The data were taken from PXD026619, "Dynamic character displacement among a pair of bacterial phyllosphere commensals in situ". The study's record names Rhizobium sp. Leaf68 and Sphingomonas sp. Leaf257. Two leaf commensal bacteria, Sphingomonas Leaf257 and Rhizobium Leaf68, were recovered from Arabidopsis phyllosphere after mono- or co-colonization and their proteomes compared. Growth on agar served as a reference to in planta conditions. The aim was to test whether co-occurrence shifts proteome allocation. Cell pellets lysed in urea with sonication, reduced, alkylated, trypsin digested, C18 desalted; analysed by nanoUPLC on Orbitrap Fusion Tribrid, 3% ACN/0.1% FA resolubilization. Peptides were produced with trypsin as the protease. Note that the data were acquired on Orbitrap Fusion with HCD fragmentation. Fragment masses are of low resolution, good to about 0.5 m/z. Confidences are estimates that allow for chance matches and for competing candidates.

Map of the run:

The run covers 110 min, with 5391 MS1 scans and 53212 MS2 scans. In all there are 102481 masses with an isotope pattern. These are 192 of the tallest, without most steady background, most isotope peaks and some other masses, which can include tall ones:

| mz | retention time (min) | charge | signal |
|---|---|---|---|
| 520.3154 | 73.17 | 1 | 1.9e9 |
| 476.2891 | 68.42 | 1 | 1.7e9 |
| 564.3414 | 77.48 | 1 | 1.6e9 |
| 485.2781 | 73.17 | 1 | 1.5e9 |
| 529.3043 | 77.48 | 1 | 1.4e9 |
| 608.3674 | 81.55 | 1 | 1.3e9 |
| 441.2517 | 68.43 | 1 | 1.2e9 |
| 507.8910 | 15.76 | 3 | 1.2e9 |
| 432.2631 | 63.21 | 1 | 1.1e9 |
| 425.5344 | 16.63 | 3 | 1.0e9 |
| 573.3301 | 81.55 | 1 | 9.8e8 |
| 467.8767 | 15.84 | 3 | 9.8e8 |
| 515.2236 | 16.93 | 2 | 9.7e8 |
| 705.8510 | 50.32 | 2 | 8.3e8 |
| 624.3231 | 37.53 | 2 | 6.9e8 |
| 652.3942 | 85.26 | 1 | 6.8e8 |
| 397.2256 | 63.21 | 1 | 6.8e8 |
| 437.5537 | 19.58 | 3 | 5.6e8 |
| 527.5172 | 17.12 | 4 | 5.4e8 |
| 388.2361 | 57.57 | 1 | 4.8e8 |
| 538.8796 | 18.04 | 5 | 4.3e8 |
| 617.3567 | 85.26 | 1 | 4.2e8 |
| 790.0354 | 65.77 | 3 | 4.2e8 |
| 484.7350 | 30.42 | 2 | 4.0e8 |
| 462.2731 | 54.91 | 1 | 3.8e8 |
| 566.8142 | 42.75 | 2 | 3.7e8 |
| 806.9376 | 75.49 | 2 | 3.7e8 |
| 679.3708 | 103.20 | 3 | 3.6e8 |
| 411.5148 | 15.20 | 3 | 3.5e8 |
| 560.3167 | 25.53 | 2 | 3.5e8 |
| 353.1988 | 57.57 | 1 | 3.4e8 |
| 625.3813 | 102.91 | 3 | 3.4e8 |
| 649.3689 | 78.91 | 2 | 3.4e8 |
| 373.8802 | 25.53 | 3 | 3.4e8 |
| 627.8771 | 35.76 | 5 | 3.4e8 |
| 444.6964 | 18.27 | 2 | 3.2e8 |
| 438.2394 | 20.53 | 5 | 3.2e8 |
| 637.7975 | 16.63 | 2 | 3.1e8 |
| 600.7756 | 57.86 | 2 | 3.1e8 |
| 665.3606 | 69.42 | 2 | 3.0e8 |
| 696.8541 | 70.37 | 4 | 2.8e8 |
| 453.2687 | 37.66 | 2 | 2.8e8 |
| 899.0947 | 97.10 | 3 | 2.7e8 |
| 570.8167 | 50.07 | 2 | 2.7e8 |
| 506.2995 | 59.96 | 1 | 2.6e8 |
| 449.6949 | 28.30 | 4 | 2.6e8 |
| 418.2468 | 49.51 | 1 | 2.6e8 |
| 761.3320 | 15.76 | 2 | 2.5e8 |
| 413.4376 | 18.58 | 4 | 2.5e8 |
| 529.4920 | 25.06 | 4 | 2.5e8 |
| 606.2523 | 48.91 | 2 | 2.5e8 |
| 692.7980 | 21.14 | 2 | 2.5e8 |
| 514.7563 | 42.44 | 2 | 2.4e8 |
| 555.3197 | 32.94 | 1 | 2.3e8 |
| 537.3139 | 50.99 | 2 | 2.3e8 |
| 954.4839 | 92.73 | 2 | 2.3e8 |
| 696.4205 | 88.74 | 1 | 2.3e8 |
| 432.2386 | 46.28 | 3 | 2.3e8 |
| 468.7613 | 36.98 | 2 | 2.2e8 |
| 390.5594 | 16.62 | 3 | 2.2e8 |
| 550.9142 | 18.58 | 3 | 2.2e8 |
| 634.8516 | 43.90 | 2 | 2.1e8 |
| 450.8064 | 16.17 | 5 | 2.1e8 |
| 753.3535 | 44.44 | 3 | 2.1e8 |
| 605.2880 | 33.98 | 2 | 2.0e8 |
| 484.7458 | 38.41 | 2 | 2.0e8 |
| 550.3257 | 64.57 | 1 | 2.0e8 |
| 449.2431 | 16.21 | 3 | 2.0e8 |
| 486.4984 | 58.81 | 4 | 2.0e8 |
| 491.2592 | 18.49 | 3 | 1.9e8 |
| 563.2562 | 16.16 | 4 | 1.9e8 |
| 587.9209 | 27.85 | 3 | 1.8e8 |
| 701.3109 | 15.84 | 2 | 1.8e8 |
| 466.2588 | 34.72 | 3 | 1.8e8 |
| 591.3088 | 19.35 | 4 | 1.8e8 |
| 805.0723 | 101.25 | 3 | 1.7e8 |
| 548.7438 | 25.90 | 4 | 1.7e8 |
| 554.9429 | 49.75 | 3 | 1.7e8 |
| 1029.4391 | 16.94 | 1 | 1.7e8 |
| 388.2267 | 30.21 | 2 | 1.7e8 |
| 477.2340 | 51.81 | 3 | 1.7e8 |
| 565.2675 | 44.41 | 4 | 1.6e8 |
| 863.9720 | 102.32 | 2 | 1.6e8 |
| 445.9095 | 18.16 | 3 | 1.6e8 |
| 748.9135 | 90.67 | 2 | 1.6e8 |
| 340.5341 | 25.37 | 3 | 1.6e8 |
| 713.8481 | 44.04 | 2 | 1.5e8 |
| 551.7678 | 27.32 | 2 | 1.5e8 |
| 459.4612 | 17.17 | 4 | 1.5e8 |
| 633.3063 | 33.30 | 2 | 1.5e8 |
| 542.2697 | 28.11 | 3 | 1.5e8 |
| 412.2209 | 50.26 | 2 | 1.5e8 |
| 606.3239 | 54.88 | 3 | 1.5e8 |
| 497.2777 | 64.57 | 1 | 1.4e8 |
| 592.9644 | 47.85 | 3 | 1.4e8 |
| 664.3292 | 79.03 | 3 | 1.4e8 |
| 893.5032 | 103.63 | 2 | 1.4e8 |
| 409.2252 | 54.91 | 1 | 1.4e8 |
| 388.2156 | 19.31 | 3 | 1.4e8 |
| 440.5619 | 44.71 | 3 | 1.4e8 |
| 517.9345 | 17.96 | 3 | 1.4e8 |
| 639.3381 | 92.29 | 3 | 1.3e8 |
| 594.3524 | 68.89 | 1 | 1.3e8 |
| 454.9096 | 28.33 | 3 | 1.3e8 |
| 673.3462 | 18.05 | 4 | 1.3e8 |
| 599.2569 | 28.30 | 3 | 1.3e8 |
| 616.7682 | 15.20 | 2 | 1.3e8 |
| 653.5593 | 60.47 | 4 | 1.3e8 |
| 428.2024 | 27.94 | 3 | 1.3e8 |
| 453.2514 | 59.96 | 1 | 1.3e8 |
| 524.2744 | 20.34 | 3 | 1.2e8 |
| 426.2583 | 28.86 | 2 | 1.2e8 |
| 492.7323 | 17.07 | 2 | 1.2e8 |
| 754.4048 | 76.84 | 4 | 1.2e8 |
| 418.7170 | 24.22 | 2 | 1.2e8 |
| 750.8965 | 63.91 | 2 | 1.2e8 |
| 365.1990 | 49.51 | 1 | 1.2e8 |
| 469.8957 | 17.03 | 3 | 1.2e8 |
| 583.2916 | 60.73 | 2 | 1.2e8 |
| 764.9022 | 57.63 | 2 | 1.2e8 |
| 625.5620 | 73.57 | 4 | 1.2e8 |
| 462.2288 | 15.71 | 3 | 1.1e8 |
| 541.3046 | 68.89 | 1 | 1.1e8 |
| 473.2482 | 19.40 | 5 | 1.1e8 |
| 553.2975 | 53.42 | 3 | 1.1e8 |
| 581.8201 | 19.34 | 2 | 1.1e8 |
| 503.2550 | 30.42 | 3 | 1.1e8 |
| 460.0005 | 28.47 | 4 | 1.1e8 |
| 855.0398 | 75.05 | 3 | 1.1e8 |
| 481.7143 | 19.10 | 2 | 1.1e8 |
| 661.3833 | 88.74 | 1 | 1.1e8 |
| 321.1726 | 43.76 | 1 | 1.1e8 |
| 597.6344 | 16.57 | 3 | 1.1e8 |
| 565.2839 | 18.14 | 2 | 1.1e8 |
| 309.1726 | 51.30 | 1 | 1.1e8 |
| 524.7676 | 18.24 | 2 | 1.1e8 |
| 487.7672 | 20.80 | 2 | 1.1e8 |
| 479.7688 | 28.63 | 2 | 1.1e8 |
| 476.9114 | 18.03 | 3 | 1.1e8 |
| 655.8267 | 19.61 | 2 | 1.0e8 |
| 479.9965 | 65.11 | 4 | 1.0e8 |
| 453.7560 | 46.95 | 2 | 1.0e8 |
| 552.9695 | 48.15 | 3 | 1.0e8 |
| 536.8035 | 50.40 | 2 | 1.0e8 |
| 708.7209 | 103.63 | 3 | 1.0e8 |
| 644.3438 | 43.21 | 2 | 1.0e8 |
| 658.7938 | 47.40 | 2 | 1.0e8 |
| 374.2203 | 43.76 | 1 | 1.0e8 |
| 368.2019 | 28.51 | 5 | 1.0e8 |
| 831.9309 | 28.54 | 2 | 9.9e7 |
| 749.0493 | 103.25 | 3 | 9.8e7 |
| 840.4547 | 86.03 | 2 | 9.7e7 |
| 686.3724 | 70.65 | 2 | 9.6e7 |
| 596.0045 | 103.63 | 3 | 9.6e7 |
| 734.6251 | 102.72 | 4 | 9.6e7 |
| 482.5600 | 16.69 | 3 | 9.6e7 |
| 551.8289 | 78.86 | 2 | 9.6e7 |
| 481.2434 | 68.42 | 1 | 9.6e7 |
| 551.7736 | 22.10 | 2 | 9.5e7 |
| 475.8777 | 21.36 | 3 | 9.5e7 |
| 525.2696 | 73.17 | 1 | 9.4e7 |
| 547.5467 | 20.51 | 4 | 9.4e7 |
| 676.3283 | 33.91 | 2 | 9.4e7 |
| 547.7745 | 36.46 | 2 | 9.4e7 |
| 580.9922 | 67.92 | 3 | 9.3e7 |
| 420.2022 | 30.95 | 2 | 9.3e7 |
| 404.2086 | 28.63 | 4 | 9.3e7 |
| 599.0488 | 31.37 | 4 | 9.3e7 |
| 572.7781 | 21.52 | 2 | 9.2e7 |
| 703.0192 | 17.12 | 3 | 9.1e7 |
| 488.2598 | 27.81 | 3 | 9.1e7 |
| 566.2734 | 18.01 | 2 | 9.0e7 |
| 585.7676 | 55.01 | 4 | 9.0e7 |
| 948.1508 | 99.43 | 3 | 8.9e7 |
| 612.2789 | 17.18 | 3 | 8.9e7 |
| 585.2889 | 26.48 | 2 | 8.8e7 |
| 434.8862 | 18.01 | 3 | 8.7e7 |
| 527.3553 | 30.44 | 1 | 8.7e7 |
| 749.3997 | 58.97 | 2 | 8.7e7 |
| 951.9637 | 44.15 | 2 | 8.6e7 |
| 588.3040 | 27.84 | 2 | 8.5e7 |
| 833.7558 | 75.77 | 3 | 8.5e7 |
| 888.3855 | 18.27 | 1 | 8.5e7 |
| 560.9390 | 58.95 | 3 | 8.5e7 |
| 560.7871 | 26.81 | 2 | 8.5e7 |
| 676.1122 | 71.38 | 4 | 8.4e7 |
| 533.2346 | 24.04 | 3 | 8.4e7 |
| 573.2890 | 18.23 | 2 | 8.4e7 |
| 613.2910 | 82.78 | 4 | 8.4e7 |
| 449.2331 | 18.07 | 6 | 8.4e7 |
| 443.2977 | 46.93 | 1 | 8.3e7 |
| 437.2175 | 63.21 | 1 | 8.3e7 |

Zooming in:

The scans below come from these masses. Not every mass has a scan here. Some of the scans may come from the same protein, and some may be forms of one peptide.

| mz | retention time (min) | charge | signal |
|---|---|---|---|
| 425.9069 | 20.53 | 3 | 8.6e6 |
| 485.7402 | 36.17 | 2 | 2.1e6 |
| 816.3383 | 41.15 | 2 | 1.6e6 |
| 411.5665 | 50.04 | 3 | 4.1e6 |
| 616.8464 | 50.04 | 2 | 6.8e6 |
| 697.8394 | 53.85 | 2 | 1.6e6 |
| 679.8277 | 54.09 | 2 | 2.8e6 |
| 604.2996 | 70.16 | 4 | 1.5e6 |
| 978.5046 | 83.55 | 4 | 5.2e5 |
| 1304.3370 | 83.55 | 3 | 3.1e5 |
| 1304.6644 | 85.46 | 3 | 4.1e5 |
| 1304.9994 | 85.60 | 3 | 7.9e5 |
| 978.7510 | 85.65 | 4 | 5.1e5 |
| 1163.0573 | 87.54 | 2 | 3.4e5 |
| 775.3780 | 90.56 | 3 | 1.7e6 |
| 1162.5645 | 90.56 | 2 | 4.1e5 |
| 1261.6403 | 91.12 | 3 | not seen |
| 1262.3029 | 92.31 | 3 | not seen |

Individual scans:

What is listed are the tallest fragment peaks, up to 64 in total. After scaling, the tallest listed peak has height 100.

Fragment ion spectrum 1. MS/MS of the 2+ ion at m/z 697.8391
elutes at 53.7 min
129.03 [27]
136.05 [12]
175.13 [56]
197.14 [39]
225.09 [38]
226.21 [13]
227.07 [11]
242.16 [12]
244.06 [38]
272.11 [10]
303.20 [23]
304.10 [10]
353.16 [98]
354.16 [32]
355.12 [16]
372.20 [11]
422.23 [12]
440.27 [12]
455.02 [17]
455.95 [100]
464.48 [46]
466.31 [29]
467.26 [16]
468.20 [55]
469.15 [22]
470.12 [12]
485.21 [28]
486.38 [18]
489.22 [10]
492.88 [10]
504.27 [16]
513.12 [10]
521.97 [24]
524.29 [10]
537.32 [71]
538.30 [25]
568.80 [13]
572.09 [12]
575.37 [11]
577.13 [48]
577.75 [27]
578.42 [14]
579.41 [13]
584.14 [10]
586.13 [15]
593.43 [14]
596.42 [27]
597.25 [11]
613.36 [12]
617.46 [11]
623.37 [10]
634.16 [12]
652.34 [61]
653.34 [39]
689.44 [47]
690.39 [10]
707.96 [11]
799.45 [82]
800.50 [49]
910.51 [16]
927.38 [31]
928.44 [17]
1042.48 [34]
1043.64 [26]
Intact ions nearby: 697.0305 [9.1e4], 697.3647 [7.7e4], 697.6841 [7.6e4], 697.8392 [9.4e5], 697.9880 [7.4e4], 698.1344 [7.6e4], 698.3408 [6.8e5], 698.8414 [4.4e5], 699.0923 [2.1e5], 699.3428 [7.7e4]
Peak identities: 175.13 [y1], 303.20 [y2], 466.31 [y3], 537.32 [y4], 652.34 [y5], 799.45 [y6], 927.38 [y7], 464.48 [y7++], 1042.48 [y8], 521.97 [y8++], 225.09 [b2], 353.16 [b3], 468.20 [b4], 197.14 [a2], 440.27 [a4], 136.05 [Imm-Y], 354.16 [b3 13C], 469.15 [b4 13C], 538.30 [y4 13C], 800.50 [y6 13C], 928.44 [y7 13C], 1043.64 [y8 13C]
Best candidate: [Gln->pyro-Glu]-QLQDQFDAYKR
Confidence in the match: confident, 99%
Competing matches: none close
Source protein: TolA-binding protein (N4G62_16135, A0ABU5LUF2, Sphingomonas sanguinis)

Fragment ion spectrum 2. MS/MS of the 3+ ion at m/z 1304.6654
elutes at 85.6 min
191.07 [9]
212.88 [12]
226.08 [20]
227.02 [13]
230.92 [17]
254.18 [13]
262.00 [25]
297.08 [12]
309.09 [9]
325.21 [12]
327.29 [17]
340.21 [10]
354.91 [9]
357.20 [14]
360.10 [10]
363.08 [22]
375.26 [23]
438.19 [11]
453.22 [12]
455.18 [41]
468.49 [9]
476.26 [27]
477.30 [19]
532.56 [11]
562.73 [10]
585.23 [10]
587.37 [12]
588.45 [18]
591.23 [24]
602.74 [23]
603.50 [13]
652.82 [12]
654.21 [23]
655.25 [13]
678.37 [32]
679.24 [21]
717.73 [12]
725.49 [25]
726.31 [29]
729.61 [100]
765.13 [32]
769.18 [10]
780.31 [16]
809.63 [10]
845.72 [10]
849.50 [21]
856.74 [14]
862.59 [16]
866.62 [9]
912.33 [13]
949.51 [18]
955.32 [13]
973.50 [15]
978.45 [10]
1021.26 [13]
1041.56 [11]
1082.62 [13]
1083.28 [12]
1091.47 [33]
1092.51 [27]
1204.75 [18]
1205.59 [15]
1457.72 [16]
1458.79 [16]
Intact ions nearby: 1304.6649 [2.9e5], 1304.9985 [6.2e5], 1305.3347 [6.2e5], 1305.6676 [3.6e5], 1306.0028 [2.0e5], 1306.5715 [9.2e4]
Peak identities: 262.00 [y2], 363.08 [y3], 476.26 [y4], 591.23 [y5], 678.37 [y6], 862.59 [y8], 949.51 [y9], 1204.75 [y12], 1457.72 [y15], 729.61 [y15++], 765.13 [y16++], 375.26 [b3], 587.37 [b5], 978.45 [b19++], 357.20 [b3-H2O], 455.18 [b4-NH3], 1091.47 [b11 or y22++], 1205.59 [y12 13C], 1458.79 [y15 13C]
Best candidate: KVFPN[Deamidated]GAGGYVQPEITAPQTQAQAPGVPASSALSDLTSR
Confidence in the match: leaning, 80%
Competing matches: none close
Source protein: TolA-binding protein (N4G62_16135, A0ABU5LUF2, Sphingomonas sanguinis), if the peptide is right

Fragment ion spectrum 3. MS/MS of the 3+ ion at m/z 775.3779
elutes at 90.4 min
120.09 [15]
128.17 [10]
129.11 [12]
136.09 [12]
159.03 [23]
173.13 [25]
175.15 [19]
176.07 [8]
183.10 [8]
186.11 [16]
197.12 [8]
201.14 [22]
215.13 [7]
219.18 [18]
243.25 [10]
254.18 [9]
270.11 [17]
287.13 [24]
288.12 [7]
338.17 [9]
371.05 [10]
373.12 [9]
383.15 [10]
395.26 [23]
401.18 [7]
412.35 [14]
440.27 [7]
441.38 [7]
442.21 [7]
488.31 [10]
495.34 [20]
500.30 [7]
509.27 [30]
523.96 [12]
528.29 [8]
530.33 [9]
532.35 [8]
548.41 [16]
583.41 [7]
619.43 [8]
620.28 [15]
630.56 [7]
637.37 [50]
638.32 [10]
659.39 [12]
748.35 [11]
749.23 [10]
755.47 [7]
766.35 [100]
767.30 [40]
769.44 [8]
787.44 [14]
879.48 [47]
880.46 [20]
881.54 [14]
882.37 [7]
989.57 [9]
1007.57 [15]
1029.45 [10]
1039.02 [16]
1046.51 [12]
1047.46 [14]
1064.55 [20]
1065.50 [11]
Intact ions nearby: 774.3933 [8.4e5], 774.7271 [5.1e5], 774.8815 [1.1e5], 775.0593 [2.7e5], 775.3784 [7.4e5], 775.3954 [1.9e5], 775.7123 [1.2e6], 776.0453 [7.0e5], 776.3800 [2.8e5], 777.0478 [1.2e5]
Peak identities: 175.15 [y1], 338.17 [y2], 395.26 [y3], 509.27 [y4], 637.37 [y5], 766.35 [y6], 879.48 [y7], 440.27 [y7++], 1007.57 [y8], 1064.55 [y9], 583.41 [y10++], 201.14 [b2], 401.18 [b4], 530.33 [b5], 787.44 [b7], 989.57 [b9], 1046.51 [b10], 523.96 [b10++], 620.28 [y5-NH3], 748.35 [y6-H2O], 183.10 [b2-H2O], 270.11 [b3-H2O], 173.13 [a2], 659.39 [b6 or b13++], 136.09 [Imm-Y], 638.32 [y5 13C], 767.30 [y6 13C], 880.46 [y7 13C], 1065.50 [y9 13C]
Best candidate: VTSLEEQMAGLTGQIEQNGYR
Confidence in the match: confident, 99%
Competing matches: none close
Source protein: TolA-binding protein (N4G62_16135, A0ABU5LUF2, Sphingomonas sanguinis)

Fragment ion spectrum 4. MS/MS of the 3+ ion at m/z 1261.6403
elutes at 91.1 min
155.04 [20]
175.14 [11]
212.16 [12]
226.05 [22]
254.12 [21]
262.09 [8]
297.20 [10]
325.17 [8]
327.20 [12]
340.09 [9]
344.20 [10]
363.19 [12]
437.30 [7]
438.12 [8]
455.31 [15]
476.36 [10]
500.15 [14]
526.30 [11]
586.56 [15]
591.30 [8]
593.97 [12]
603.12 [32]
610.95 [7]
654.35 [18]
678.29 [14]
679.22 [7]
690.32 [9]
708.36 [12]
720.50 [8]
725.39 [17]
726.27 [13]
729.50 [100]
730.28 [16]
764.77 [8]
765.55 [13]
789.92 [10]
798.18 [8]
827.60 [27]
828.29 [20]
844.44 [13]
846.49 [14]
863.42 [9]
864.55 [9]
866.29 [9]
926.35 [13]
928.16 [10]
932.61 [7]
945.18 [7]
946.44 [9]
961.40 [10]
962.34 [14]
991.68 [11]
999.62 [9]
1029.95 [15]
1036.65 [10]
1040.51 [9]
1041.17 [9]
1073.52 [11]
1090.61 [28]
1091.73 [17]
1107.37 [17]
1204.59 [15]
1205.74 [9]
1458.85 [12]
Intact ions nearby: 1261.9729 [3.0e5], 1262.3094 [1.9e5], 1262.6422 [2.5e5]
Peak identities: 175.14 [y1], 262.09 [y2], 363.19 [y3], 476.36 [y4], 591.30 [y5], 678.29 [y6], 1036.65 [y10], 1107.37 [y11], 1204.59 [y12], 603.12 [y12++], 729.50 [y15++], 344.20 [b3], 863.42 [b9], 962.34 [b10], 1090.61 [b11], 844.44 [y8-H2O], 932.61 [y9-NH3], 1073.52 [b11-NH3], 679.22 [y6 13C], 1205.74 [y12 13C]
Best candidate: VFPNGAGGYVQPEITAPQTQAQAPGVPASSALSDLTSR
Confidence in the match: confident, 99%
Competing matches: none close
Source protein: TolA-binding protein (N4G62_16135, A0ABU5LUF2, Sphingomonas sanguinis)

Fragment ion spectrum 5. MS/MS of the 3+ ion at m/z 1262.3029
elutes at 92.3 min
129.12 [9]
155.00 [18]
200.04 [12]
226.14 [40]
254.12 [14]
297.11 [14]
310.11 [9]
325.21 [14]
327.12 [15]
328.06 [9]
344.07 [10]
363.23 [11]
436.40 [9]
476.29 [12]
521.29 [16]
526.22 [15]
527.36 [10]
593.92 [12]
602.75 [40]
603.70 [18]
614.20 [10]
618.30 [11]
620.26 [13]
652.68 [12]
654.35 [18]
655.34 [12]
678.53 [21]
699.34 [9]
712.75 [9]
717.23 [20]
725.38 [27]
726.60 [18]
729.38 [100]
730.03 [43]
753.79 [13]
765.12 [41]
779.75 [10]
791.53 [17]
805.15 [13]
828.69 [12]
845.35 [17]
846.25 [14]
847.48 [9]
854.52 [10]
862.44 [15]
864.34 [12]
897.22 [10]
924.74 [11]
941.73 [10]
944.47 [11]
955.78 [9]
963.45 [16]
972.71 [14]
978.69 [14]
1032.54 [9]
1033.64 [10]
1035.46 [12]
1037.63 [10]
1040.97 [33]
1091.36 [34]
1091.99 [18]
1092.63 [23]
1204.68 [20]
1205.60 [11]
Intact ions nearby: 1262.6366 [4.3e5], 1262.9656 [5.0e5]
Peak identities: 363.23 [y3], 476.29 [y4], 678.53 [y6], 791.53 [y7], 862.44 [y8], 1204.68 [y12], 602.75 [y12++], 652.68 [y13++], 729.38 [y15++], 765.12 [y16++], 1091.99 [y22++], 344.07 [b3], 864.34 [b9], 963.45 [b10], 1205.60 [y12 13C]
Best candidate: VFPN[Deamidated]GAGGYVQPEITAPQTQAQAPGVPASSALSDLTSR via the M+1 peak
Confidence in the match: fairly confident, 90%
Competing matches: none close
Source protein: TolA-binding protein (N4G62_16135, A0ABU5LUF2, Sphingomonas sanguinis)

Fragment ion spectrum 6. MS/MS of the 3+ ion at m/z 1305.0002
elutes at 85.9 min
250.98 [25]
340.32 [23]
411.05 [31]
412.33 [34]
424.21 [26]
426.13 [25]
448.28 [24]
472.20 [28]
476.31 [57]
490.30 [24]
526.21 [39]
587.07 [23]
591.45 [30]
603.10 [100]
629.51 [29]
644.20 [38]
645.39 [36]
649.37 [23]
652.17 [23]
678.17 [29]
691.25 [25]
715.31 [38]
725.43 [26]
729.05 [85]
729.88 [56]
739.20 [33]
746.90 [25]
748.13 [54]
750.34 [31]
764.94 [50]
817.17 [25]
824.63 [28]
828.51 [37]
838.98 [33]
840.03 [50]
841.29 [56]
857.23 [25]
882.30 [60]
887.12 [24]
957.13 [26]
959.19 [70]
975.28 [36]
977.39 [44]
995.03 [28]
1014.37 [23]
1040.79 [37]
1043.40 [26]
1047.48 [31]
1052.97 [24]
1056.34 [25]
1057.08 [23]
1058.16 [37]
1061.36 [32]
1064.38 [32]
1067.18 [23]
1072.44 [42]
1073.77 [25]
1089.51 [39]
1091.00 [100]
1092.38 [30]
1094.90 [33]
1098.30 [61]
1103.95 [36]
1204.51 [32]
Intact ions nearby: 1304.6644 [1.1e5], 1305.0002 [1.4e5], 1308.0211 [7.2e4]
Peak identities: 476.31 [y4], 591.45 [y5], 678.17 [y6], 1204.51 [y12], 1043.40 [y21++], 472.20 [b4], 587.07 [b5], 644.20 [b6], 715.31 [b7]
Best candidate: KVFPN[Deamidated]GAGGYVQPEITAPQTQAQAPGVPASSALSDLTSR via the M+1 peak
Confidence in the match: doubtful, 20%
Competing matches: KVFPNGAGGYVQPEITAPQTQAQ[Deamidated]APGVPASSALSDLTSR via the M+1 peak - doubtful, 5%
Source protein: TolA-binding protein (N4G62_16135, A0ABU5LUF2, Sphingomonas sanguinis), if the peptide is right

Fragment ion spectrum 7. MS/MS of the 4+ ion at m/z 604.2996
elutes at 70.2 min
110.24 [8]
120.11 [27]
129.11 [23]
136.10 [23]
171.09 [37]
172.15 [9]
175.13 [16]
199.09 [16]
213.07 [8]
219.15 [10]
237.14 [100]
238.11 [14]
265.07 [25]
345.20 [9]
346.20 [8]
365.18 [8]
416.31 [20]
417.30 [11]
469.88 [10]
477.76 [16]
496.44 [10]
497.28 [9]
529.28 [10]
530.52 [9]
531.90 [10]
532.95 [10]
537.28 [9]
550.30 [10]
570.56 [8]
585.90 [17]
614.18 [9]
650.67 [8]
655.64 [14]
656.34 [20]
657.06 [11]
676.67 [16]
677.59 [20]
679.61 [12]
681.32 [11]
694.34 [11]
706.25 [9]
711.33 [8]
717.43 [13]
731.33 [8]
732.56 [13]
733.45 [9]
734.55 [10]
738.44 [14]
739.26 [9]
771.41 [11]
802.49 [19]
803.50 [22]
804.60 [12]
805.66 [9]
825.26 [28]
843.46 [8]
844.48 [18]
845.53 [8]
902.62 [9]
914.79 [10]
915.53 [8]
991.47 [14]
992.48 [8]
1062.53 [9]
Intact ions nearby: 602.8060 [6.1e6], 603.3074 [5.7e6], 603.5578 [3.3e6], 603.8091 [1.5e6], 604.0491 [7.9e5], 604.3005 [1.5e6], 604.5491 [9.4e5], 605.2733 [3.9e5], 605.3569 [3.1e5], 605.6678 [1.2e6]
Peak identities: 681.32 [y5], 844.48 [y6], 991.47 [y7], 496.44 [y7++], 825.26 [y14++], 679.61 [y18+++], 265.07 [b2], 237.14 [a2], 531.90 [b10++ or y8++], 676.67 [y11++ or b13++], 1062.53 [y8 or b10], 120.11 [Imm-F], 136.10 [Imm-Y], 845.53 [y6 13C], 992.48 [y7 13C]
Best candidate: TYLDSGKPSLASMAFYENYKK via the M+1 peak
Confidence in the match: confident, 99%
Competing matches: none close
Source protein: TolA-binding protein (N4G62_16135, A0ABU5LUF2, Sphingomonas sanguinis)

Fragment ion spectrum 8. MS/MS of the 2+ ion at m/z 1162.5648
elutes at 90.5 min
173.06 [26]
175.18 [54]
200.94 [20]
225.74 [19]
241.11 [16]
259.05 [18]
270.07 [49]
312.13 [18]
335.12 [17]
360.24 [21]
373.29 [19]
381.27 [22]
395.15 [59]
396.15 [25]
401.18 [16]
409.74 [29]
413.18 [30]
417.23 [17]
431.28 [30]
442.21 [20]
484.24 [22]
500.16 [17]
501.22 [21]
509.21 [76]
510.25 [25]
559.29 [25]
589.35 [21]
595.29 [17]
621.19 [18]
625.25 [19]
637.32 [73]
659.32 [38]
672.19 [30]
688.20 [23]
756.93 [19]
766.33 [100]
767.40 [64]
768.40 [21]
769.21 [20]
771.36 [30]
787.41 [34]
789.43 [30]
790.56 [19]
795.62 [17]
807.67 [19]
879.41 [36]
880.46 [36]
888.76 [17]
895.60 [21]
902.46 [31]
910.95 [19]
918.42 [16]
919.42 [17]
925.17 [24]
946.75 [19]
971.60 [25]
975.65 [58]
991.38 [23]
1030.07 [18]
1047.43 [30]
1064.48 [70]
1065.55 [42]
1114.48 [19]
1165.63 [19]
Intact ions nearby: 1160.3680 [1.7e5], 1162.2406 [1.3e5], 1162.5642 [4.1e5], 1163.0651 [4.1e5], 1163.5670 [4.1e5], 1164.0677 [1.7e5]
The same neutral mass as scan 3, in a different charge state and at about the same time. The peaks in common include that scan's b7, y1, y3, y4, y5, y6, y7 and y9.
Peak identities: 175.18 [y1], 395.15 [y3], 509.21 [y4], 637.32 [y5], 766.33 [y6], 879.41 [y7], 1064.48 [y9], 1165.63 [y10], 401.18 [b4], 659.32 [b6], 787.41 [b7], 918.42 [b8], 1047.43 [y9-NH3], 270.07 [b3-H2O], 173.06 [a2], 373.29 [a4], 510.25 [y4 13C], 767.40 [y6 13C], 1065.55 [y9 13C]
Best candidate: VTSLEEQMAGLTGQIEQNGYR
Confidence in the match: confident, 99%
Competing matches: none close
Source protein: TolA-binding protein (N4G62_16135, A0ABU5LUF2, Sphingomonas sanguinis)

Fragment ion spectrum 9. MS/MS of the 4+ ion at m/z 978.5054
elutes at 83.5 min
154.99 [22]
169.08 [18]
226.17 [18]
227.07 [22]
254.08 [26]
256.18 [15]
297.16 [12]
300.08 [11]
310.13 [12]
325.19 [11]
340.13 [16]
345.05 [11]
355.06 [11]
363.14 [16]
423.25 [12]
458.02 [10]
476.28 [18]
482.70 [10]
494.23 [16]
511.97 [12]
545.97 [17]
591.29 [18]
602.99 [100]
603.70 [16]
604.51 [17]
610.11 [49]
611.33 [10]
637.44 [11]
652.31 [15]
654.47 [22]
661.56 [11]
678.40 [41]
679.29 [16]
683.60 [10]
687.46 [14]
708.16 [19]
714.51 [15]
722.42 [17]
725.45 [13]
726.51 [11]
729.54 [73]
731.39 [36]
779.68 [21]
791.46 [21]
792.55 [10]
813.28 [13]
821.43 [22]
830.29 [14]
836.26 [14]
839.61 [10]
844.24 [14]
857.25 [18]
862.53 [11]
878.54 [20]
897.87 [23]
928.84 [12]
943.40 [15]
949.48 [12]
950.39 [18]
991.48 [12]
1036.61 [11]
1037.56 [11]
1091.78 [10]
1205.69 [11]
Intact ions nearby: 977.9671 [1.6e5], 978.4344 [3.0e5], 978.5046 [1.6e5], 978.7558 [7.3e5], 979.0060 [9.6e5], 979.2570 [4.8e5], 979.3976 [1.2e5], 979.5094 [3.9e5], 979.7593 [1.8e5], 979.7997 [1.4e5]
Compared with scan 4, the neutral mass is about 128.09 Da heavier. Recurring here: that scan's y3, y4, y5, y6, y10, y12++ and y15++. Moved by the same mass: scan 4's b9 to 991.48 (b10 here).
Peak identities: 363.14 [y3], 476.28 [y4], 591.29 [y5], 678.40 [y6], 791.46 [y7], 862.53 [y8], 949.48 [y9], 1036.61 [y10], 602.99 [y12++], 729.54 [y15++], 928.84 [y19++], 1091.78 [y22++], 714.51 [b7], 991.48 [b10], 545.97 [b11++], 610.11 [b12++], 779.68 [b15++], 830.29 [b16++], 679.29 [y6 13C], 792.55 [y7 13C]
Best candidate: KVFPNGAGGYVQPEITAPQTQAQAPGVPASSALSDLTSR
Confidence in the match: confident, 99%
Competing matches: none close
Source protein: TolA-binding protein (N4G62_16135, A0ABU5LUF2, Sphingomonas sanguinis)

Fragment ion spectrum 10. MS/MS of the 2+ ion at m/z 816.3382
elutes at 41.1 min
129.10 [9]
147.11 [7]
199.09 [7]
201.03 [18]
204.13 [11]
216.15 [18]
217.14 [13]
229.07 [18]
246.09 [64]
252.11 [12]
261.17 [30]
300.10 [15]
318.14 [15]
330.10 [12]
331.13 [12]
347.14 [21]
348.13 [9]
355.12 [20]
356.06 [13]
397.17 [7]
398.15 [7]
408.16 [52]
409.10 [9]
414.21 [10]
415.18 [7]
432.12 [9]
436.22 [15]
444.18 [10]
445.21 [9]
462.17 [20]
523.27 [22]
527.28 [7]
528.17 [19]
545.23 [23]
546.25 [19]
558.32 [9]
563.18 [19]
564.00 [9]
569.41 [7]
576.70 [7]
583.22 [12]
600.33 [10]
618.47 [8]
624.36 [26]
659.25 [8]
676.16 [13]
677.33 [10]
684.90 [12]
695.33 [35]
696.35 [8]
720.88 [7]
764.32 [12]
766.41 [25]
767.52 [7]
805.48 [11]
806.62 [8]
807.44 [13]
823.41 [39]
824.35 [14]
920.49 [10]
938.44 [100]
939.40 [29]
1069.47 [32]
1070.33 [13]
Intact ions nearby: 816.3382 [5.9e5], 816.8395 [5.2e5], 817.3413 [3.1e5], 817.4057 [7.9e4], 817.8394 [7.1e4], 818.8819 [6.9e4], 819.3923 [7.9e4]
Peak identities: 147.11 [y1], 204.13 [y2], 261.17 [y3], 408.16 [y4], 523.27 [y5], 624.36 [y6], 695.33 [y7], 766.41 [y8], 823.41 [y9], 938.44 [y10], 1069.47 [y11], 246.09 [b2], 347.14 [b3], 462.17 [b4], 563.18 [b5], 129.10 [y1-H2O], 576.70 [y12-H2O++], 229.07 [b2-NH3], 330.10 [b3-NH3], 444.18 [b4-H2O], 545.23 [b5-H2O], 676.16 [b6-H2O], 807.44 [precursor-H2O++], 409.10 [y4 13C], 564.00 [b5 13C], 696.35 [y7 13C], 767.52 [y8 13C], 824.35 [y9 13C], 939.40 [y10 13C], 1070.33 [y11 13C]
Best candidate: MNTDTMN[Deamidated]GAATDFGGK
Confidence in the match: fairly confident, 90%
Competing matches: none close
Source protein: CsbD family protein (N4G62_04240, A0ABU5LMS8, Sphingomonas sanguinis)

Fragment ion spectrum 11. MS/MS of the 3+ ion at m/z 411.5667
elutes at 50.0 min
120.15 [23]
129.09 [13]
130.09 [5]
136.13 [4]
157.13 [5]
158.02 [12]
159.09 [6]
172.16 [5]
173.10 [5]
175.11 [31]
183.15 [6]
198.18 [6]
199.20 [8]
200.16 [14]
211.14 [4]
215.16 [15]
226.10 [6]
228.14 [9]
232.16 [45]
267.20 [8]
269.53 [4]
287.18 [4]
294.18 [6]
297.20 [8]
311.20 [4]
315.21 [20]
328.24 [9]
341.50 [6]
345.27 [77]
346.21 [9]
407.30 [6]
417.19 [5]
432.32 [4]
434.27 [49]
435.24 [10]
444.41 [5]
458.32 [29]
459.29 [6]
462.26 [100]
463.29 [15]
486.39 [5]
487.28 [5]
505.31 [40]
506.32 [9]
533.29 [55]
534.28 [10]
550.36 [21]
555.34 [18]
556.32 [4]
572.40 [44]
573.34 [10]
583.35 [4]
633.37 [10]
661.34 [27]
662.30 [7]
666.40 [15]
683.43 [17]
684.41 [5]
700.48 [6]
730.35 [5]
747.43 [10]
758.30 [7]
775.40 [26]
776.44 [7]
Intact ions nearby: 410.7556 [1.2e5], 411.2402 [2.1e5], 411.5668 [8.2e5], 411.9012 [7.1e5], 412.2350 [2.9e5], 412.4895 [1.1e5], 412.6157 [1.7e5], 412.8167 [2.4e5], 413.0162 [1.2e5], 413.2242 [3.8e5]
Peak identities: 175.11 [y1], 232.16 [y2], 345.27 [y3], 458.32 [y4], 572.40 [y5], 700.48 [y6], 228.14 [b2], 315.21 [b3], 462.26 [b4], 533.29 [b5], 267.20 [b5++], 661.34 [b6], 775.40 [b7], 157.13 [y1-H2O], 215.16 [y2-NH3], 328.24 [y3-NH3], 555.34 [y5-NH3], 683.43 [y6-NH3], 211.14 [b2-NH3], 297.20 [b3-H2O], 129.09 [a1], 200.16 [a2], 434.27 [a4], 158.02 [b3++ or y1-NH3], 120.15 [Imm-F], 459.29 [y4 13C], 463.29 [b4 13C], 534.28 [b5 13C], 556.32 [y5-NH3 13C], 573.34 [y5 13C], 662.30 [b6 13C], 684.41 [y6-NH3 13C], 776.44 [b7 13C]
Best candidate: RASFAQNLLGR
Confidence in the match: confident, 99%
Competing matches: none close
Source protein: TolA-binding protein (N4G62_16135, A0ABU5LUF2, Sphingomonas sanguinis)

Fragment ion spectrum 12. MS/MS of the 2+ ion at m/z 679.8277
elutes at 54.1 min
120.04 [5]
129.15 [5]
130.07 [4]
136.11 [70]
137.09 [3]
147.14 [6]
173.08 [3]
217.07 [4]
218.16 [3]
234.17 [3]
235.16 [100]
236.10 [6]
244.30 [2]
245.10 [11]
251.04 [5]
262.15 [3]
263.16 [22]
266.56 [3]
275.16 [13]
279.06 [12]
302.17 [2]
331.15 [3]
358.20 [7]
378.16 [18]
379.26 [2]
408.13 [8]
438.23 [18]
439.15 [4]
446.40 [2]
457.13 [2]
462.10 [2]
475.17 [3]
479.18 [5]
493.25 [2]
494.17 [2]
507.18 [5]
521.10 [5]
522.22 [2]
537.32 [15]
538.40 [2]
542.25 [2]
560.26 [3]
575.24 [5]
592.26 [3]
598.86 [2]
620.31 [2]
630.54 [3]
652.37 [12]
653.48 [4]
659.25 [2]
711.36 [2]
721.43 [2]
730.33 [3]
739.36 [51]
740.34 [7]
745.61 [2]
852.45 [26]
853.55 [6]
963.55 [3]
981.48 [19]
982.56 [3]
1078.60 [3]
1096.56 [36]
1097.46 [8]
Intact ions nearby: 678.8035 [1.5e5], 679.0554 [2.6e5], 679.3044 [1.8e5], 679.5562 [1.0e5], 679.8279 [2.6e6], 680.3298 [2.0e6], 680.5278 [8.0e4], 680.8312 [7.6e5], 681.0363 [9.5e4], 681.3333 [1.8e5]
Peak identities: 147.14 [y1], 218.16 [y2], 275.16 [y3], 438.23 [y4], 537.32 [y5], 652.37 [y6], 739.36 [y7], 852.45 [y8], 981.48 [y9], 1096.56 [y10], 263.16 [b2], 378.16 [b3], 507.18 [b4], 620.31 [b5], 129.15 [y1-H2O], 721.43 [y7-H2O], 963.55 [y9-H2O], 1078.60 [y10-H2O], 245.10 [b2-H2O], 235.16 [a2], 479.18 [a4], 592.26 [a5], 136.11 [Imm-Y], 379.26 [b3 13C], 439.15 [y4 13C], 538.40 [y5 13C], 653.48 [y6 13C], 740.34 [y7 13C], 853.55 [y8 13C], 982.56 [y9 13C], 1097.46 [y10 13C]
Best candidate: VYDELSDVYGAK
Confidence in the match: confident, 99%
Competing matches: none close
Source protein: TolA-binding protein (N4G62_16135, A0ABU5LUF2, Sphingomonas sanguinis)

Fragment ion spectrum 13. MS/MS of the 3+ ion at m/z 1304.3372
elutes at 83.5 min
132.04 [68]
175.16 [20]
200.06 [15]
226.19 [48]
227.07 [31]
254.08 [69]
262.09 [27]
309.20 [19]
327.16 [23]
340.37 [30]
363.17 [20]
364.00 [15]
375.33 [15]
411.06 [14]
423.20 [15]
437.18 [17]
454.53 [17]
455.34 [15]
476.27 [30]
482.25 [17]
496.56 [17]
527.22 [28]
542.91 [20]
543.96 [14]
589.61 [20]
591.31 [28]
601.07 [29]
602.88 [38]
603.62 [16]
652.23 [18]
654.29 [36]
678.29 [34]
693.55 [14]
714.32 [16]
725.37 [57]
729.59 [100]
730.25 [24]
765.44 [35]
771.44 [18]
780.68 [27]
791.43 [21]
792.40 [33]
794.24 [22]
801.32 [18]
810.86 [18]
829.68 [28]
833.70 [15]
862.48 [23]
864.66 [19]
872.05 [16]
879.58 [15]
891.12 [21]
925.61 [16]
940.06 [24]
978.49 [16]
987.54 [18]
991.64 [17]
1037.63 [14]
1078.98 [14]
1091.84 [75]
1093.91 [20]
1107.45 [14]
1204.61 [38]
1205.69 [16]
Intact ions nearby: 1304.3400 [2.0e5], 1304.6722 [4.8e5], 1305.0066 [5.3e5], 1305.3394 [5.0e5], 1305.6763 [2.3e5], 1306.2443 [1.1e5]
Same neutral mass as scan 9, in a different charge state and at about the same time. Recurring here: that scan's y4, y5, y6, y7, y8, y12++, y15++ and y22++.
Peak identities: 175.16 [y1], 262.09 [y2], 132.04 [y2++], 363.17 [y3], 476.27 [y4], 591.31 [y5], 678.29 [y6], 791.43 [y7], 862.48 [y8], 1107.45 [y11], 1204.61 [y12], 602.88 [y12++], 729.59 [y15++], 864.66 [y18++], 1091.84 [y22++], 375.33 [b3], 714.32 [b7], 771.44 [b8], 1205.69 [y12 13C]
Best candidate: KVFPNGAGGYVQPEITAPQTQAQAPGVPASSALSDLTSR
Confidence in the match: confident, 99%
Competing matches: none close
Source protein: TolA-binding protein (N4G62_16135, A0ABU5LUF2, Sphingomonas sanguinis)

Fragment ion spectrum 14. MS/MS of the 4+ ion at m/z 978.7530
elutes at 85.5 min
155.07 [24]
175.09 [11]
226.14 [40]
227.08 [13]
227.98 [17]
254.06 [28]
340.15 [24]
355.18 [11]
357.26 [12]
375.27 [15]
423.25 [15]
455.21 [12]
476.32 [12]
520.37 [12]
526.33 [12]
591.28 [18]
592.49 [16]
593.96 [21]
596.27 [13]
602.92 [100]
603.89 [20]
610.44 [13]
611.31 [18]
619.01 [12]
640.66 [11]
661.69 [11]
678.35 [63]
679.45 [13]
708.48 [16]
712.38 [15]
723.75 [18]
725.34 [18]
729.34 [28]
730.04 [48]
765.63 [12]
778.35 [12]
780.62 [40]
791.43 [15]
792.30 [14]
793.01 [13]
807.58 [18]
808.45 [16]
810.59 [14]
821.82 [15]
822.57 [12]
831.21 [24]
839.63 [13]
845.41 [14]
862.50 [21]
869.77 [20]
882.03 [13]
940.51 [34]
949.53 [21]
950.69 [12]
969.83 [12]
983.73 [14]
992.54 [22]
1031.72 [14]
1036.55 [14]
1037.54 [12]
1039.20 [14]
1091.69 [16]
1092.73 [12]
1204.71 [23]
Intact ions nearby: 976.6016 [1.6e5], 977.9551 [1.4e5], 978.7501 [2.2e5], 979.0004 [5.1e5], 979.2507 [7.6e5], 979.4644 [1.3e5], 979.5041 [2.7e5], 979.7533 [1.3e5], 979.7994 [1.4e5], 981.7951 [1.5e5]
Compared with scan 9, the neutral mass is about 0.99 Da heavier. Shared peaks include that scan's y4, y5, y6, y7, y8, y9, y10 and y12++.
Peak identities: 175.09 [y1], 476.32 [y4], 591.28 [y5], 678.35 [y6], 791.43 [y7], 862.50 [y8], 949.53 [y9], 1036.55 [y10], 1204.71 [y12], 602.92 [y12++], 375.27 [b3], 992.54 [b10], 610.44 [b12++], 357.26 [b3-H2O], 1091.69 [y22++ or b11], 679.45 [y6 13C], 950.69 [y9 13C]
Best candidate: KVFPN[Deamidated]GAGGYVQPEITAPQTQAQAPGVPASSALSDLTSR
Confidence in the match: leaning, 80%
Competing matches: none close
Source protein: TolA-binding protein (N4G62_16135, A0ABU5LUF2, Sphingomonas sanguinis), if the peptide is right

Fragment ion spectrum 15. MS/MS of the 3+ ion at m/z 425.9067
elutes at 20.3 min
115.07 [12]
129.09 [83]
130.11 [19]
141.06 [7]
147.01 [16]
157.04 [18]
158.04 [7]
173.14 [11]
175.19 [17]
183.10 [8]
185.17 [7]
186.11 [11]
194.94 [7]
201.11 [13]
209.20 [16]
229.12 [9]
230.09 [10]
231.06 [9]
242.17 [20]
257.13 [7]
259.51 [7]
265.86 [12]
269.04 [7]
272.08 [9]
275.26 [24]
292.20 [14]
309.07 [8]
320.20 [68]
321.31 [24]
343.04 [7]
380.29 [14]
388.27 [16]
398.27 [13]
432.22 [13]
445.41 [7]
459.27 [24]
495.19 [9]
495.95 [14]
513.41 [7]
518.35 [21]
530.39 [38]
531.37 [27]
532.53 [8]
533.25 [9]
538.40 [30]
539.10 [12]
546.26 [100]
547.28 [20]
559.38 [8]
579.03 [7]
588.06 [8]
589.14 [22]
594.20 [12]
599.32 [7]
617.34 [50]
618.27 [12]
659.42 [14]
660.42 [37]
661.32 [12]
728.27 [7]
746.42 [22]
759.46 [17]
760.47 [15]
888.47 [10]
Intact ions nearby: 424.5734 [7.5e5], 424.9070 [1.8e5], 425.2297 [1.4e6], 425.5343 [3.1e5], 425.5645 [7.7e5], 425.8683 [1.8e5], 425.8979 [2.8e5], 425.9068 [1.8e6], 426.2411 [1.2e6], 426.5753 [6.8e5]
Peak identities: 147.01 [y1], 275.26 [y2], 388.27 [y3], 194.94 [y3++], 459.27 [y4], 530.39 [y5], 265.86 [y5++], 659.42 [y6], 320.20 [b2], 209.20 [b3++], 546.26 [b4], 617.34 [b5], 309.07 [b5++], 746.42 [b6], 888.47 [b8], 513.41 [y5-NH3], 599.32 [b5-H2O], 728.27 [b6-H2O], 292.20 [a2], 129.09 [a1 or y1-H2O], 547.28 [b4 13C], 618.27 [b5 13C]
Best candidate: RYPEAEAALKK
Confidence in the match: confident, 99%
Competing matches: none close
Source protein: TolA-binding protein (N4G62_16135, A0ABU5LUF2, Sphingomonas sanguinis)

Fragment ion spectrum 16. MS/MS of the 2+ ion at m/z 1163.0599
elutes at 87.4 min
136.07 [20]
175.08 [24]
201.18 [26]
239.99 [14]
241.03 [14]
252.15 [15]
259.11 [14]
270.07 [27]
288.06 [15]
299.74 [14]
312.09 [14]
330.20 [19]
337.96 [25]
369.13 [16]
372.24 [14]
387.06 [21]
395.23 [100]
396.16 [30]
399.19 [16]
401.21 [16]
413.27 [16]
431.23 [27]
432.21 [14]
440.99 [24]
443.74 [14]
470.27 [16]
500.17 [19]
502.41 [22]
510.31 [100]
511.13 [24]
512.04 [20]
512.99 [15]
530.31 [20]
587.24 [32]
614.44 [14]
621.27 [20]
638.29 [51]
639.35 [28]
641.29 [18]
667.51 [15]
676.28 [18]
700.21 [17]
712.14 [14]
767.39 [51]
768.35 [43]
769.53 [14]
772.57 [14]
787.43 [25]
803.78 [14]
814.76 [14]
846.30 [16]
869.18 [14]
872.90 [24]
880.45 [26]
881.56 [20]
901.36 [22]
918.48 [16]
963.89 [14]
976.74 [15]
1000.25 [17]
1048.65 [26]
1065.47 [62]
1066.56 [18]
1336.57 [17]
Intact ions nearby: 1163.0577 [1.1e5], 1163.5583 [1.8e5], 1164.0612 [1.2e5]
Relative to scan 8, this peptide measures about 0.99 Da heavier. Recurring here: that scan's b4, b7, b8, y1 and y3.
Peak identities: 175.08 [y1], 395.23 [y3], 510.31 [y4], 638.29 [y5], 767.39 [y6], 880.45 [y7], 1065.47 [y9], 1336.57 [y12], 201.18 [b2], 288.06 [b3], 401.21 [b4], 530.31 [b5], 787.43 [b7], 918.48 [b8], 621.27 [y5-NH3], 641.29 [b6-H2O], 901.36 [b8-NH3], 502.41 [a5], 136.07 [Imm-Y], 396.16 [y3 13C], 511.13 [y4 13C], 639.35 [y5 13C], 1066.56 [y9 13C]
Best candidate: VTSLEEQMAGLTGQIEQN[Deamidated]GYR
Confidence in the match: fairly confident, 95%
Competing matches: none close
Source protein: TolA-binding protein (N4G62_16135, A0ABU5LUF2, Sphingomonas sanguinis)

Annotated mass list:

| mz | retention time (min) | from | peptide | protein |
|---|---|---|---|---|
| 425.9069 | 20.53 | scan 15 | RYPEAEAALKK | TolA-binding protein (A0ABU5LUF2) |
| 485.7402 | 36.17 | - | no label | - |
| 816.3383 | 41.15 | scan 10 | MNTDTMN[Deamidated]GAATDFGGK | CsbD family protein (A0ABU5LMS8) |
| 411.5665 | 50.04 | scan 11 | RASFAQNLLGR | TolA-binding protein (A0ABU5LUF2) |
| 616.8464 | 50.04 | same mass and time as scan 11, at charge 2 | RASFAQNLLGR | TolA-binding protein (A0ABU5LUF2) |
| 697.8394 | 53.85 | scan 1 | [Gln->pyro-Glu]-QLQDQFDAYKR | TolA-binding protein (A0ABU5LUF2) |
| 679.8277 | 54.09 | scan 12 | VYDELSDVYGAK | TolA-binding protein (A0ABU5LUF2) |
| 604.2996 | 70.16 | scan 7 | TYLDSGKPSLASMAFYENYKK via the M+1 peak | TolA-binding protein (A0ABU5LUF2) |
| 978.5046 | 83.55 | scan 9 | KVFPNGAGGYVQPEITAPQTQAQAPGVPASSALSDLTSR | TolA-binding protein (A0ABU5LUF2) |
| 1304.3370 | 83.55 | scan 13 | KVFPNGAGGYVQPEITAPQTQAQAPGVPASSALSDLTSR | TolA-binding protein (A0ABU5LUF2) |
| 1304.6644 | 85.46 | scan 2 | KVFPN[Deamidated]GAGGYVQPEITAPQTQAQAPGVPASSALSDLTSR (uncertain) | TolA-binding protein (A0ABU5LUF2), if the peptide is right |
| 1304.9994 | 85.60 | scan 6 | KVFPN[Deamidated]GAGGYVQPEITAPQTQAQAPGVPASSALSDLTSR via the M+1 peak (only a guess) | TolA-binding protein (A0ABU5LUF2), if the peptide is right |
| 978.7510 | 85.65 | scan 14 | KVFPN[Deamidated]GAGGYVQPEITAPQTQAQAPGVPASSALSDLTSR (uncertain) | TolA-binding protein (A0ABU5LUF2), if the peptide is right |
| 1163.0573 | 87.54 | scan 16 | VTSLEEQMAGLTGQIEQN[Deamidated]GYR | TolA-binding protein (A0ABU5LUF2) |
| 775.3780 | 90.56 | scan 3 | VTSLEEQMAGLTGQIEQNGYR | TolA-binding protein (A0ABU5LUF2) |
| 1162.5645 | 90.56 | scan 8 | VTSLEEQMAGLTGQIEQNGYR | TolA-binding protein (A0ABU5LUF2) |
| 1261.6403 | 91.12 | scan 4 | VFPNGAGGYVQPEITAPQTQAQAPGVPASSALSDLTSR | TolA-binding protein (A0ABU5LUF2) |
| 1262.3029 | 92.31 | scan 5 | VFPN[Deamidated]GAGGYVQPEITAPQTQAQAPGVPASSALSDLTSR via the M+1 peak | TolA-binding protein (A0ABU5LUF2) |

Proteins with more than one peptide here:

- Scans 1, 3, 4, 5, 7, 8, 9, 11, 12, 13, 15 and 16: 8 peptides of TolA-binding protein (N4G62_16135, A0ABU5LUF2, Sphingomonas sanguinis). These scans cover residues 42-101, 104-114, 201-211, 221-252 and 282-293 of its 312 residues. Scans 2, 6 and 14 may belong here too.